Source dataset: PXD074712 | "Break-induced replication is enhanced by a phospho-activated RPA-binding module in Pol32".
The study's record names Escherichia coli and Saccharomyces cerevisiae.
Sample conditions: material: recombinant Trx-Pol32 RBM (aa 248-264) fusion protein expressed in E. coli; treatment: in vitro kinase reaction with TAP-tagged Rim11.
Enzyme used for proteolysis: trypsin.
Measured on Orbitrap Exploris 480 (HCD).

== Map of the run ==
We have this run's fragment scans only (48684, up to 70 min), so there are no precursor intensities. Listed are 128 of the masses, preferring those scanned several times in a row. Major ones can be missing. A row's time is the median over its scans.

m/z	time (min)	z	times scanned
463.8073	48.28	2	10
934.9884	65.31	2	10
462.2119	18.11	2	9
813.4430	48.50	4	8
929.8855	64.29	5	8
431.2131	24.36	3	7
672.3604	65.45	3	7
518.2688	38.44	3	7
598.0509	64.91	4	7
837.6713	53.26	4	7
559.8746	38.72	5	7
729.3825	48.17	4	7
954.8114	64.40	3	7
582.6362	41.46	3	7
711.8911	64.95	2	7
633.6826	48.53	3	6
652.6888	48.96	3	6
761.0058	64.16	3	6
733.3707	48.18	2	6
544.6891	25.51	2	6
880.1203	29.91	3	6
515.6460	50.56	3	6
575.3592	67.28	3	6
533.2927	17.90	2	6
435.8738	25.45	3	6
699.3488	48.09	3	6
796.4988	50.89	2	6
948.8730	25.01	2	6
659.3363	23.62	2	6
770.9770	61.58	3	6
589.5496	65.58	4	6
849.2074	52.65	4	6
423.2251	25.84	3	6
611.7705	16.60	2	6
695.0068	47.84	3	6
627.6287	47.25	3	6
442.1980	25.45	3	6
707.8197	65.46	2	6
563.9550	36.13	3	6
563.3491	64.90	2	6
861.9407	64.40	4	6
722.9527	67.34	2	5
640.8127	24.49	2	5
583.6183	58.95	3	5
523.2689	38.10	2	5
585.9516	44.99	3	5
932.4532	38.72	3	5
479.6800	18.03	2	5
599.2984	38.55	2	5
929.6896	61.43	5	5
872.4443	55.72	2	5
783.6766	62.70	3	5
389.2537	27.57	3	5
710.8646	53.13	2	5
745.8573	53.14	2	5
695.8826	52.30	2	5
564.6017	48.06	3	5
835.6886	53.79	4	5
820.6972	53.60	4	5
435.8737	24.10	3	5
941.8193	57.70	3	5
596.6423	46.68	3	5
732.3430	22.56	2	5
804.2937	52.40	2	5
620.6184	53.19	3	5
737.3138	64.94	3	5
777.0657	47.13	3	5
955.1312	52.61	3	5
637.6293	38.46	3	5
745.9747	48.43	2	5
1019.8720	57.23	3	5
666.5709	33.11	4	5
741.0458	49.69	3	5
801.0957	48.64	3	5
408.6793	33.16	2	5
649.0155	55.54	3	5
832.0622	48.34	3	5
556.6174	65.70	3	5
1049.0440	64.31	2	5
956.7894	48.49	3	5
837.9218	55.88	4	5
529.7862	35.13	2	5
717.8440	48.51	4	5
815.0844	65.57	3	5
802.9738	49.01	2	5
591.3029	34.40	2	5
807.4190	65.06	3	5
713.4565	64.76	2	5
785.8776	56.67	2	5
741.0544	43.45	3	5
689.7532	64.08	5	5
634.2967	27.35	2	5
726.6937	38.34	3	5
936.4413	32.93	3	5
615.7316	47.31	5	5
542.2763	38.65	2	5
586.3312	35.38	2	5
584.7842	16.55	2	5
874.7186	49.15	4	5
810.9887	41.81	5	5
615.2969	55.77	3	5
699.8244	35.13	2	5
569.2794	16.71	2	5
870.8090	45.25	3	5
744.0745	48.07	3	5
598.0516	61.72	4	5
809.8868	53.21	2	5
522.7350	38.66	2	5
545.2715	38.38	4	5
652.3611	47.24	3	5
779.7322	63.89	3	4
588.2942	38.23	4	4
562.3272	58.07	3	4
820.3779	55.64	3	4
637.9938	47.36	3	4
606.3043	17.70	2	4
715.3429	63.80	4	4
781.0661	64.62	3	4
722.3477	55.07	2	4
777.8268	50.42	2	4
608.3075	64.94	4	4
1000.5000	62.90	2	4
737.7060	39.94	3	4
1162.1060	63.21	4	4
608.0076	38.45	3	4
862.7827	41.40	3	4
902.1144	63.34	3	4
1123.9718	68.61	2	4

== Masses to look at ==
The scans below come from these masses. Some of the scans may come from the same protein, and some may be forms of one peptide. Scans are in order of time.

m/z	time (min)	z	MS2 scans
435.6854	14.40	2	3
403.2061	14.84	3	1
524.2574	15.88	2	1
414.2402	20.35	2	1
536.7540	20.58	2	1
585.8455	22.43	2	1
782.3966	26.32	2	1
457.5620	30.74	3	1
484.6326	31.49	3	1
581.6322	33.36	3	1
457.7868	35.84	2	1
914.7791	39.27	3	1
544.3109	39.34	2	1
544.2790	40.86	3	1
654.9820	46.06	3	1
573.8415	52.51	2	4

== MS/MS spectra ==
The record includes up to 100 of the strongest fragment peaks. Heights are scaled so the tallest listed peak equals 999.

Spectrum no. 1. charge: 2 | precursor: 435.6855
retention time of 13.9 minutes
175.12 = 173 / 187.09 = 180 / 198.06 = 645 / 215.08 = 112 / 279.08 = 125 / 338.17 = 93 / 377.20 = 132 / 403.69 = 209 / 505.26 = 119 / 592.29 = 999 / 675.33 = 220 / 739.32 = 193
Peptide matches:
- MM(ox)SQAMR: 0.95
Protein: Protein RecA (recA, P0A7G8)
Interpreted peaks: [(175.12, "y1"), (215.08, "b2-CH4SO"), (279.08, "b2"), (377.20, "y3"), (403.69, "precursor-CH4SO^2"), (505.26, "y4"), (592.29, "y5"), (675.33, "y6-CH4SO"), (739.32, "y6")]

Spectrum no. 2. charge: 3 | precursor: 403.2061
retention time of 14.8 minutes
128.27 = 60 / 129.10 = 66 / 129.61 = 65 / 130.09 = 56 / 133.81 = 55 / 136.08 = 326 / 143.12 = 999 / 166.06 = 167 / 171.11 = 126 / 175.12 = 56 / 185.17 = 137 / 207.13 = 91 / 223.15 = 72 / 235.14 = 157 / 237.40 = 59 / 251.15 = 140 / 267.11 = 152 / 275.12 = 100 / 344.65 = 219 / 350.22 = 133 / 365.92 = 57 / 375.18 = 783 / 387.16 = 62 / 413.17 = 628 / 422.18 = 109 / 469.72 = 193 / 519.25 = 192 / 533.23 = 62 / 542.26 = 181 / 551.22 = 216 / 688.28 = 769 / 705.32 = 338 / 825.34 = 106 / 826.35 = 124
Peptide matches:
- GLVIHHESC(cam)R: 0.99
Protein: Guanosine-3',5'-bis(diphosphate) 3'-pyrophosphohydrolase (spoT, P0AG25)
Interpreted peaks: [(143.12, "a2"), (171.11, "b2"), (175.12, "y1"), (223.15, "IH-CO internal"), (251.15, "IH internal"), (267.11, "y4-H2O^2"), (275.12, "HH internal"), (344.65, "y5^2"), (350.22, "VIH internal"), (413.17, "y6^2"), (422.18, "y3"), (469.72, "y7^2"), (519.25, "y8^2"), (551.22, "y4"), (688.28, "y5"), (825.34, "y6")]

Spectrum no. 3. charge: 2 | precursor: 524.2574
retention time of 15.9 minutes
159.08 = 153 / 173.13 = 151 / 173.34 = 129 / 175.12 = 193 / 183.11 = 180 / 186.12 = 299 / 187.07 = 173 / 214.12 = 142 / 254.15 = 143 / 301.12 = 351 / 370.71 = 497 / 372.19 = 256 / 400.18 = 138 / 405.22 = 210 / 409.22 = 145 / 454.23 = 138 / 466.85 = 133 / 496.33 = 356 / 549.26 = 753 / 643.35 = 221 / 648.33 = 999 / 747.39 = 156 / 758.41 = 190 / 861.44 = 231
Peptide matches:
- GENVVGSETR: 0.99
Protein: Protein RecA (recA, P0A7G8)
Interpreted peaks: [(159.08, "a2"), (175.12, "y1"), (186.12, "NV-CO internal"), (187.07, "b2"), (214.12, "NV internal"), (301.12, "b3"), (400.18, "b4"), (549.26, "y5"), (648.33, "y6"), (747.39, "y7"), (861.44, "y8")]

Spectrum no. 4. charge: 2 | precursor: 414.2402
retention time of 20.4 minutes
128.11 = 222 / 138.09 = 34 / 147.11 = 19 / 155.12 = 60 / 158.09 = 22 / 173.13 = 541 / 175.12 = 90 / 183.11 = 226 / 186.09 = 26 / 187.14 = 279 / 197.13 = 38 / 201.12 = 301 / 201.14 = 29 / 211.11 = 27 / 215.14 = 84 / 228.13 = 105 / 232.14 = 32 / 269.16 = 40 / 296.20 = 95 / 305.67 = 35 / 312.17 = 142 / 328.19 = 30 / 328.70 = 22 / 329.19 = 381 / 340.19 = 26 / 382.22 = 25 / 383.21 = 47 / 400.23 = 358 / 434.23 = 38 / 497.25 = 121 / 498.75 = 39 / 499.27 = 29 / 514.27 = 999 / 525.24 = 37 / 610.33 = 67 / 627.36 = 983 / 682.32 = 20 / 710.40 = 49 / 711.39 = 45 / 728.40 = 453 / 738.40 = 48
Peptide matches:
- VTLNAPGR: 0.99
Protein: UDP-N-acetylmuramate--L-alanine ligase (murC, P65471)
Interpreted peaks: [(158.09, "y1-NH3"), (173.13, "a2"), (175.12, "y1"), (183.11, "b2-H2O"), (187.14, "TL-CO internal"), (197.13, "TL-H2O internal"), (201.12, "b2"), (215.14, "TL internal"), (228.13, "LN internal"), (232.14, "y2"), (296.20, "b3-H2O"), (305.67, "y6-NH3^2"), (312.17, "y3-NH3"), (329.19, "y3"), (382.22, "y4-H2O"), (383.21, "y4-NH3"), (400.23, "y4"), (497.25, "y5-NH3"), (514.27, "y5"), (610.33, "y6-NH3"), (627.36, "y6"), (710.40, "y7-H2O"), (728.40, "y7")]

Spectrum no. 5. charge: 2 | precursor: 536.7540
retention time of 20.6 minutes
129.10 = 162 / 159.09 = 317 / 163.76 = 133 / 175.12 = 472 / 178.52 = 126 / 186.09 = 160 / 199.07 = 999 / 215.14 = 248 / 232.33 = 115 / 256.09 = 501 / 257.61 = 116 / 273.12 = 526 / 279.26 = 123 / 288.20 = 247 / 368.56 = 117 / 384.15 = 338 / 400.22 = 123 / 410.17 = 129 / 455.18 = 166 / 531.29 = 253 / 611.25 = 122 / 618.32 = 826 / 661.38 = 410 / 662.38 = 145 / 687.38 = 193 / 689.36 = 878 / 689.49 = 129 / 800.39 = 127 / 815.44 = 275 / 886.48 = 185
Peptide matches:
- TN(-nh3)GQASNELR: 0.65
- TNGQ(-nh3)ASNELR: 0.10
The fragments leave the site open.
Protein: Transcriptional regulatory protein QseB (qseB, Q8XBS3), if the peptide is right
Interpreted peaks, taking the likeliest candidate: [(175.12, "y1"), (186.09, "GQ internal"), (199.07, "b2"), (256.09, "b3"), (273.12, "ASN internal"), (288.20, "y2"), (384.15, "b4"), (400.22, "y3-NH3"), (455.18, "b5"), (531.29, "y4"), (618.32, "y5"), (689.36, "y6"), (800.39, "y7-NH3")]

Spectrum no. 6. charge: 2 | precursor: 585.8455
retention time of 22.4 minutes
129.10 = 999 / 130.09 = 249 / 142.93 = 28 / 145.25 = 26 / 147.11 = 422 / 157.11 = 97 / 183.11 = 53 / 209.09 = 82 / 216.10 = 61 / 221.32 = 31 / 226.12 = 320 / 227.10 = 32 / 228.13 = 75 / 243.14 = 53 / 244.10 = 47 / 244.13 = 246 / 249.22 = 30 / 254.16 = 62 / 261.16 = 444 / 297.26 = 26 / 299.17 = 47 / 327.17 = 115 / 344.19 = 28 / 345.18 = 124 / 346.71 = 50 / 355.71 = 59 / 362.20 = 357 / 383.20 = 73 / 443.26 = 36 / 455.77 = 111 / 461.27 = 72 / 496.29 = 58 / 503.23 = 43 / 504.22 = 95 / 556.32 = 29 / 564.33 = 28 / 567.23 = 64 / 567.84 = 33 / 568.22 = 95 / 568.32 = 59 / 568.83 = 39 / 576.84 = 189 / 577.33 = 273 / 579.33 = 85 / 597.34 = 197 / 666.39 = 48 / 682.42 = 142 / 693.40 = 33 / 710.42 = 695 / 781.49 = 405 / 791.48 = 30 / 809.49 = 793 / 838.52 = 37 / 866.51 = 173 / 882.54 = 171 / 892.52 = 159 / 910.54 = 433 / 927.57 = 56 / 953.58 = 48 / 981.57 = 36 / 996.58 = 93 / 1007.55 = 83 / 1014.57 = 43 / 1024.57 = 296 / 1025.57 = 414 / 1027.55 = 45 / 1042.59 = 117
Peptide matches:
- RPEITLVTNK: 0.99
Protein: Cell division protein FtsZ (ftsZ, P0A9A8)
Interpreted peaks: [(129.10, "y1-H2O"), (130.09, "y1-NH3"), (147.11, "y1"), (209.09, "PE-H2O internal"), (216.10, "TN internal"), (227.10, "PE internal"), (243.14, "y2-H2O"), (244.13, "y2-NH3"), (254.16, "b2"), (261.16, "y2"), (299.17, "b5^2"), (344.19, "y3-H2O"), (345.18, "y3-NH3"), (346.71, "b6-H2O^2"), (355.71, "b6^2"), (362.20, "y3"), (383.20, "b3"), (443.26, "y4-H2O"), (455.77, "b8^2"), (461.27, "y4"), (496.29, "b4"), (576.84, "precursor-H2O^2"), (577.33, "precursor-NH3^2"), (579.33, "b5-H2O"), (597.34, "b5"), (693.40, "b6-NH3"), (710.42, "b6"), (781.49, "a7"), (791.48, "b7-H2O"), (809.49, "b7"), (882.54, "a8"), (892.52, "b8-H2O"), (910.54, "b8"), (996.58, "a9"), (1007.55, "b9-NH3"), (1024.57, "b9")]

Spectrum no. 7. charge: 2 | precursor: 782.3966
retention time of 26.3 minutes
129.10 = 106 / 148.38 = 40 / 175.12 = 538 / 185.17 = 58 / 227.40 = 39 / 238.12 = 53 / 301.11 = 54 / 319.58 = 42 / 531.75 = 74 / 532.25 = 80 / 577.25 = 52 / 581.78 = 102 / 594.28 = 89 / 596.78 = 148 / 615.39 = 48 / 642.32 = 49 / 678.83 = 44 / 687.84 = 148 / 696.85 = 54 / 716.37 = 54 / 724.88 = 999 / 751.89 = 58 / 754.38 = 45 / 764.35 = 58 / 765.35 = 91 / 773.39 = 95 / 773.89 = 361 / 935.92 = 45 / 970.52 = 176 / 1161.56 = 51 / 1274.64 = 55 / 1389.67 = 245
Peptide matches:
- DGAGHRPEELVIDR: 0.99
Protein: Molybdopterin-guanine dinucleotide biosynthesis adapter protein (mobB, P32125)
Interpreted peaks: [(175.12, "y1"), (301.11, "b4"), (531.75, "b10^2"), (532.25, "b10^2 iso1"), (577.25, "b6-NH3"), (594.28, "b6"), (615.39, "y5"), (716.37, "y13-NH3^2"), (724.88, "y13^2"), (773.39, "precursor-H2O^2"), (773.89, "precursor-NH3^2"), (970.52, "y8"), (1161.56, "b11"), (1274.64, "b12"), (1389.67, "b13")]

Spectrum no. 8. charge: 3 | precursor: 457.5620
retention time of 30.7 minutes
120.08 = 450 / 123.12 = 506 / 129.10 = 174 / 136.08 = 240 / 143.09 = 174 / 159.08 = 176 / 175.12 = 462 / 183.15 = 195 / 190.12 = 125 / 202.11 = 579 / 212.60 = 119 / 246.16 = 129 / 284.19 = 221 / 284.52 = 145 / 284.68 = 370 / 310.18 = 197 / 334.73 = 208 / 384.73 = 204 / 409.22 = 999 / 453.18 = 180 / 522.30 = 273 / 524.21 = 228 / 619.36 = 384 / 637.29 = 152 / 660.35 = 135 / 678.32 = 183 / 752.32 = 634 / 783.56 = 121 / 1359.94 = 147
Peptide matches:
- DAEHALDPIYAR: 0.99
Protein: Protein RecA (recA, P0A7G8)
Interpreted peaks: [(136.08, "Y immonium"), (159.08, "a2"), (175.12, "y1"), (246.16, "y2"), (310.18, "y5^2"), (409.22, "y3"), (453.18, "b4"), (522.30, "y4"), (524.21, "b5"), (619.36, "y5"), (637.29, "b6"), (752.32, "b7")]

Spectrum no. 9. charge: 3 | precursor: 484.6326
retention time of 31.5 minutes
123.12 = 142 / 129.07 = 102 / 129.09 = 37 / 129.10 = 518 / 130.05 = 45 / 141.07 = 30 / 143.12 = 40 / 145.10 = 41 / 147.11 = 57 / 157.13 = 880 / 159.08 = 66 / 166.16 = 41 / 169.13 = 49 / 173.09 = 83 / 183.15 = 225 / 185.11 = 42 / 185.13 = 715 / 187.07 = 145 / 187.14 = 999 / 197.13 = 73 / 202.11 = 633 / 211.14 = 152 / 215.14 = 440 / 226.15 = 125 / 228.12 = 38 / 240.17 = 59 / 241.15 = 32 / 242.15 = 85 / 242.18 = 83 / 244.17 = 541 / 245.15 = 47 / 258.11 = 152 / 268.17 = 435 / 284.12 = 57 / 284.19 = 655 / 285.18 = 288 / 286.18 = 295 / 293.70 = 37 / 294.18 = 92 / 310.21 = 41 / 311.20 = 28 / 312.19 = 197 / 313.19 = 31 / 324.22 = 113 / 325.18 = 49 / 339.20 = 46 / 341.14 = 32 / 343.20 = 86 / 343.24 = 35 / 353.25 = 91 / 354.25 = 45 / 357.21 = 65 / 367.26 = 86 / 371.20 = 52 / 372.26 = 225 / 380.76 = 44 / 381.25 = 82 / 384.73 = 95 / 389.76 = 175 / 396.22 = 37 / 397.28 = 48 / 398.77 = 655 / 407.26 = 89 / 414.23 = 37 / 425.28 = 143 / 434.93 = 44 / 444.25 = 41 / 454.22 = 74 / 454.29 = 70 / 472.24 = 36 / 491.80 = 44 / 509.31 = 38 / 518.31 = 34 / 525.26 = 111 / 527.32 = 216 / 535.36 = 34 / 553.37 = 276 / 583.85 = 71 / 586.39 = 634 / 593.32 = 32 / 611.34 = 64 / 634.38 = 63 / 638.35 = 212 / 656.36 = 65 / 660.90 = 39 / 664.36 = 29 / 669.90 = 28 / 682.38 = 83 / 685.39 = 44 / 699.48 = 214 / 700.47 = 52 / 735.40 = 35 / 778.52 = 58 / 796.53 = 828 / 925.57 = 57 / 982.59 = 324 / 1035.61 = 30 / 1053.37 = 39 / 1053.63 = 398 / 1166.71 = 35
Peptide matches:
- IATLAGEPLTLKPK: 0.99
Protein: Transcriptional regulatory protein QseB (qseB, Q8XBS3)
Interpreted peaks: [(129.07, "AG internal"), (129.10, "y1-H2O"), (145.10, "AT-CO internal"), (147.11, "y1"), (157.13, "a2"), (159.08, "GE-CO internal"), (173.09, "AT internal"), (183.15, "PL-CO internal"), (185.13, "b2"), (187.07, "GE internal"), (187.14, "TL-CO internal"), (197.13, "TL-H2O internal"), (211.14, "PL internal"), (215.14, "TL internal"), (226.15, "y2-H2O"), (242.15, "LAG internal"), (242.18, "LK internal"), (244.17, "y2"), (258.11, "AGE internal"), (268.17, "b3-H2O"), (284.12, "GEP internal"), (286.18, "b3"), (293.70, "y5^2"), (294.18, "PLT-H2O internal"), (312.19, "PLT internal"), (343.20, "TLAG internal"), (354.25, "y3-H2O"), (372.26, "y3"), (381.25, "b4-H2O"), (389.76, "y7-H2O^2"), (398.77, "y7^2"), (425.28, "PLTL internal"), (454.29, "y8-H2O^2"), (491.80, "y9^2"), (509.31, "b6-H2O"), (518.31, "y10-H2O^2"), (527.32, "b6"), (553.37, "PLTLK internal"), (583.85, "y11^2"), (586.39, "y5"), (634.38, "y12^2"), (638.35, "b7-H2O"), (656.36, "b7"), (660.90, "y13-H2O^2"), (669.90, "y13^2"), (699.48, "y6"), (735.40, "b8-H2O"), (778.52, "y7-H2O"), (796.53, "y7"), (925.57, "y8"), (982.59, "y9"), (1035.61, "y10-H2O"), (1053.63, "y10"), (1166.71, "y11")]

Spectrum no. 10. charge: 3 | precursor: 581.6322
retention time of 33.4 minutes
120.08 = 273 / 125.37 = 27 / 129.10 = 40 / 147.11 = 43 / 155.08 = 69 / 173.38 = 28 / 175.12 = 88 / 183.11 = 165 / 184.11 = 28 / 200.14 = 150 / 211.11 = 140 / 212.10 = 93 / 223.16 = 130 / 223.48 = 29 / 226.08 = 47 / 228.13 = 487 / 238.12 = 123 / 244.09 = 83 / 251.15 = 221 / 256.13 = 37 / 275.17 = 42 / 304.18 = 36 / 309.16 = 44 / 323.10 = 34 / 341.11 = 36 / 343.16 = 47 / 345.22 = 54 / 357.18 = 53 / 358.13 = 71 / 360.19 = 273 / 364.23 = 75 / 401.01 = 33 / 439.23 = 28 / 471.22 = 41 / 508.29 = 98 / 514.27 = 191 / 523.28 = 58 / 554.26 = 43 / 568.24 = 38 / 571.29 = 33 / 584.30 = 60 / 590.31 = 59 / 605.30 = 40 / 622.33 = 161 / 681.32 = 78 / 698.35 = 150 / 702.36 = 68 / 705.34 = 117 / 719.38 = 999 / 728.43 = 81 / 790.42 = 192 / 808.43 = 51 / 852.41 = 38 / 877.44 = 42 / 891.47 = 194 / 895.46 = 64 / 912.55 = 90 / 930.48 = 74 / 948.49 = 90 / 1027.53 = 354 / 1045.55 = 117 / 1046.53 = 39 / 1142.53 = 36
Peptide matches:
- LNIDQNPGTAPNYGIR: 0.75
Interpreted peaks: [(155.08, "PG internal"), (175.12, "y1"), (200.14, "a2"), (211.11, "b2-NH3"), (212.10, "NP internal"), (228.13, "b2"), (238.12, "PGT-H2O internal"), (244.09, "DQ internal"), (256.13, "PGT internal"), (343.16, "NID internal"), (345.22, "y3"), (357.18, "IDQ internal"), (358.13, "DQN internal"), (360.19, "y6^2"), (471.22, "NIDQ internal"), (508.29, "y4"), (514.27, "y10-H2O^2"), (523.28, "y10^2"), (571.29, "y11-H2O^2"), (584.30, "b5"), (622.33, "y5"), (681.32, "b6-NH3"), (698.35, "b6"), (702.36, "y6-NH3"), (719.38, "y6"), (790.42, "y7"), (891.47, "y8"), (930.48, "y9-H2O"), (948.49, "y9"), (1027.53, "y10-H2O"), (1045.55, "y10")]

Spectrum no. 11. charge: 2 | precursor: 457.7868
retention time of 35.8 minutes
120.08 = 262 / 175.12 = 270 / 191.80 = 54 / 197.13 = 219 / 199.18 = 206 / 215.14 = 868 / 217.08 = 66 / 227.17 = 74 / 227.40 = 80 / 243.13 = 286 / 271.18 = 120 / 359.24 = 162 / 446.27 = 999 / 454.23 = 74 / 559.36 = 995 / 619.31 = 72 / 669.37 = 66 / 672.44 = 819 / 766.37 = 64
Peptide matches:
- EIIISALR: 0.99
Protein: CDP-diacylglycerol--glycerol-3-phosphate 3-phosphatidyltransferase (pgsA, P0ABG0)
Interpreted peaks: [(175.12, "y1"), (199.18, "II-CO internal"), (215.14, "a2"), (227.17, "II internal"), (243.13, "b2"), (271.18, "y2-NH3"), (359.24, "y3"), (446.27, "y4"), (559.36, "y5"), (672.44, "y6")]

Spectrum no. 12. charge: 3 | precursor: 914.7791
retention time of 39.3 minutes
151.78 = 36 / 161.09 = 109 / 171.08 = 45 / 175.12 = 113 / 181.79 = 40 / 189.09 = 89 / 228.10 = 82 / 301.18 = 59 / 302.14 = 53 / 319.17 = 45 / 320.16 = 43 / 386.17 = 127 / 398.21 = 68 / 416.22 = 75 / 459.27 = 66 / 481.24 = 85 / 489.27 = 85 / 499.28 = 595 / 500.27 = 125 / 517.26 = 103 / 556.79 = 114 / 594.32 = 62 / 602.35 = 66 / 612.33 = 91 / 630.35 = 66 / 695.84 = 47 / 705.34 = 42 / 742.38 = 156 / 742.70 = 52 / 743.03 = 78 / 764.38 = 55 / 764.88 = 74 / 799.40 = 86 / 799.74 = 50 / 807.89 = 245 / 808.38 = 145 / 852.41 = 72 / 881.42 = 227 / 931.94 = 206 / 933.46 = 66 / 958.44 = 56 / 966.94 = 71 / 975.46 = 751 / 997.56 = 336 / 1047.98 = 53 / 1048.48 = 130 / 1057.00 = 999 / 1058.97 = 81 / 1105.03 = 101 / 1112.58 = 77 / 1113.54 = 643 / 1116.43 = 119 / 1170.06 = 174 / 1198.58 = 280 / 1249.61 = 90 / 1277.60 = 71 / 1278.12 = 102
Peptide matches:
- TSGTGLLYSTFSHYDDVRPGEVGQR: 0.99
Protein: Large ribosomal subunit assembly factor BipA (bipA, P0A3B3)
Interpreted peaks: [(161.09, "a2"), (171.08, "b2-H2O"), (175.12, "y1"), (189.09, "b2"), (228.10, "b3-H2O"), (386.17, "b5-H2O"), (459.27, "y4"), (489.27, "a6"), (499.28, "y9^2"), (517.26, "b6"), (556.79, "y10^2"), (612.33, "b7-H2O"), (630.35, "b7"), (695.84, "y12^2"), (742.38, "y7"), (764.38, "y13^2"), (764.88, "y13^2 iso1"), (807.89, "y14^2"), (881.42, "y15^2"), (931.94, "y16^2"), (966.94, "y17-NH3^2"), (975.46, "y17^2"), (997.56, "y9"), (1047.98, "y18-H2O^2"), (1048.48, "y18-NH3^2"), (1057.00, "y18^2"), (1105.03, "y19-NH3^2"), (1112.58, "y10"), (1113.54, "y19^2"), (1170.06, "y20^2"), (1198.58, "y21^2"), (1277.60, "y23^2")]

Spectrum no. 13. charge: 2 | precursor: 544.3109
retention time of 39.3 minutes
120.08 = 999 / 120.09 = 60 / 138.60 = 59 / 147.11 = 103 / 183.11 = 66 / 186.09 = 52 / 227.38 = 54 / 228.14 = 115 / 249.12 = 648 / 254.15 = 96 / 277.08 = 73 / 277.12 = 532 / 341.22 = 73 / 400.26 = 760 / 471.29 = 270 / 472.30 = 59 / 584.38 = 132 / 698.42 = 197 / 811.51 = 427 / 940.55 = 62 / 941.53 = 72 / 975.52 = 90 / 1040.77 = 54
Peptide matches:
- FELNLAPGVK: 0.99
Protein: DNA translocase FtsK (ftsK, Q8X5H9)
Interpreted peaks: [(120.08, "F immonium"), (147.11, "y1"), (228.14, "LN internal"), (249.12, "a2"), (254.15, "PGV internal"), (277.12, "b2"), (341.22, "LNL internal"), (400.26, "y4"), (471.29, "y5"), (584.38, "y6"), (698.42, "y7"), (811.51, "y8"), (940.55, "y9")]

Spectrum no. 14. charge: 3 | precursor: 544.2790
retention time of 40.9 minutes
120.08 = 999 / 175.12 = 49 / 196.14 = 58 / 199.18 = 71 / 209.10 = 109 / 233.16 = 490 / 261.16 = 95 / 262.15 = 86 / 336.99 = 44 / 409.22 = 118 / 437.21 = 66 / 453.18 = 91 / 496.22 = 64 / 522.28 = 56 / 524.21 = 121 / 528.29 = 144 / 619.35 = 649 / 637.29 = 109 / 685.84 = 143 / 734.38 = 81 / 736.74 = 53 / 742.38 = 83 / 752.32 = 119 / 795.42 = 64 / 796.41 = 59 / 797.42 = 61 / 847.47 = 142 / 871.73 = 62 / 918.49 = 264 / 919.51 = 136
Against scan 8, the neutral mass is about 260.15 Da heavier. Recurring here: scan 8's y1, y3 and y5.
Peptide matches:
- FIDAEHALDPIYAR: 0.99
Protein: Protein RecA (recA, P0A7G8)
Interpreted peaks: [(120.08, "F immonium"), (175.12, "y1"), (209.10, "HA internal"), (233.16, "a2"), (261.16, "b2"), (409.22, "y3"), (437.21, "HALD internal"), (528.29, "y9^2"), (619.35, "y5"), (685.84, "y12^2"), (734.38, "y6"), (742.38, "y13^2"), (847.47, "y7"), (918.49, "y8")]

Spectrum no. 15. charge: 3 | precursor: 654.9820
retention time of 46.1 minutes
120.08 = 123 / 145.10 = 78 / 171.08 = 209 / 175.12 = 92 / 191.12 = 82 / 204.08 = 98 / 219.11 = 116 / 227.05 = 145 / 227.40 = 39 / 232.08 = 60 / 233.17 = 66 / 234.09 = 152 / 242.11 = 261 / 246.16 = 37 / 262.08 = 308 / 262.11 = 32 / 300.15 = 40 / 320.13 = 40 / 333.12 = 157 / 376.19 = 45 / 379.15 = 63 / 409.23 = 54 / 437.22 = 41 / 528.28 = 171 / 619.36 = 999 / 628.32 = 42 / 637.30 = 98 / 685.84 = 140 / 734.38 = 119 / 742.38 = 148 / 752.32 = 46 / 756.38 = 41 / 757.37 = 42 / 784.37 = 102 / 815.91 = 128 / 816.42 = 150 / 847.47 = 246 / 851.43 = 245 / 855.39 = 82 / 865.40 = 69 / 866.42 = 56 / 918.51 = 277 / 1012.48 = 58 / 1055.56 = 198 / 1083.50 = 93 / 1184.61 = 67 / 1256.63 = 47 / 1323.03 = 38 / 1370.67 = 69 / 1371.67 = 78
Against scan 14, the neutral mass is about 332.11 Da heavier. Recurring here: scan 14's y3, y5, y6, y7, y8, y9^2, y12^2 and y13^2.
Peptide matches:
- TC(cam)AFIDAEHALDPIYAR: 0.99
Protein: Protein RecA (recA, P0A7G8)
Interpreted peaks: [(120.08, "F immonium"), (175.12, "y1"), (191.12, "AF-CO internal"), (204.08, "C(cam)A-CO internal"), (219.11, "AF internal"), (232.08, "C(cam)A internal"), (234.09, "a2"), (246.16, "y2"), (262.08, "b2"), (300.15, "IDA internal"), (333.12, "b3"), (376.19, "FID internal"), (379.15, "C(cam)AF internal"), (409.23, "y3"), (437.22, "HALD internal"), (528.28, "y9^2"), (619.36, "y5"), (628.32, "y11^2"), (685.84, "y12^2"), (734.38, "y6"), (742.38, "y13^2"), (815.91, "y14^2"), (816.42, "y14^2 iso1"), (847.47, "y7"), (851.43, "y15^2"), (918.51, "y8"), (1055.56, "y9"), (1184.61, "y10"), (1370.67, "y12"), (1371.67, "y12 iso1")]

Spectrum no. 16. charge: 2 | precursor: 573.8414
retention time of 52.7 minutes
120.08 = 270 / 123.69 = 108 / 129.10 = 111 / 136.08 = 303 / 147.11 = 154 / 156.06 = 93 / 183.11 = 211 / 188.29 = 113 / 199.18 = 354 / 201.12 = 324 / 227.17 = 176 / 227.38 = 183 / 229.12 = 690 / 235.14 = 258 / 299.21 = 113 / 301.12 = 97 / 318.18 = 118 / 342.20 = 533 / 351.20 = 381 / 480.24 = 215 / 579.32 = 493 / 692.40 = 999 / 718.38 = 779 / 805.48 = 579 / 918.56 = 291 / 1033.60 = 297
Peptide matches:
- LDLILVEGFK: 0.99
Protein: Molybdopterin-guanine dinucleotide biosynthesis adapter protein (mobB, P32125)
Interpreted peaks: [(120.08, "F immonium"), (129.10, "y1-H2O"), (147.11, "y1"), (199.18, "LI-CO internal"), (201.12, "a2"), (227.17, "LI internal"), (229.12, "b2"), (342.20, "b3"), (351.20, "y3"), (480.24, "y4"), (579.32, "y5"), (692.40, "y6"), (805.48, "y7"), (918.56, "y8"), (1033.60, "y9")]

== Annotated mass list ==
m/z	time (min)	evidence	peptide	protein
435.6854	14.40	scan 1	MM(ox)SQAMR	recA
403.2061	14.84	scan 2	GLVIHHESC(cam)R	spoT
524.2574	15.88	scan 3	GENVVGSETR	recA
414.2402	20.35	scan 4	VTLNAPGR	murC
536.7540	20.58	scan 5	TN(-nh3)GQASNELR (uncertain)	qseB, if the peptide is right
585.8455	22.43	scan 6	RPEITLVTNK	ftsZ
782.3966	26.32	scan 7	DGAGHRPEELVIDR	mobB
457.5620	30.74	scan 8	DAEHALDPIYAR	recA
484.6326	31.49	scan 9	IATLAGEPLTLKPK	qseB
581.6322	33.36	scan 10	LNIDQNPGTAPNYGIR (uncertain)	-
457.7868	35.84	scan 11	EIIISALR	pgsA
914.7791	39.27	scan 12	TSGTGLLYSTFSHYDDVRPGEVGQR	bipA
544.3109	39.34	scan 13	FELNLAPGVK	ftsK
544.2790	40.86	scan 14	FIDAEHALDPIYAR	recA
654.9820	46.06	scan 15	TC(cam)AFIDAEHALDPIYAR	recA
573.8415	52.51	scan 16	LDLILVEGFK	mobB

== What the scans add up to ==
- Scans 1, 3, 8, 14 and 15: 5 peptides of Protein RecA (recA, P0A7G8). These scans cover residues 90-106, 171-177 and 235-244 of its 353 residues.
- Scans 7 and 16: 2 peptides of Molybdopterin-guanine dinucleotide biosynthesis adapter protein (mobB, P32125). These scans cover residues 102-111 and 123-136 of its 175 residues.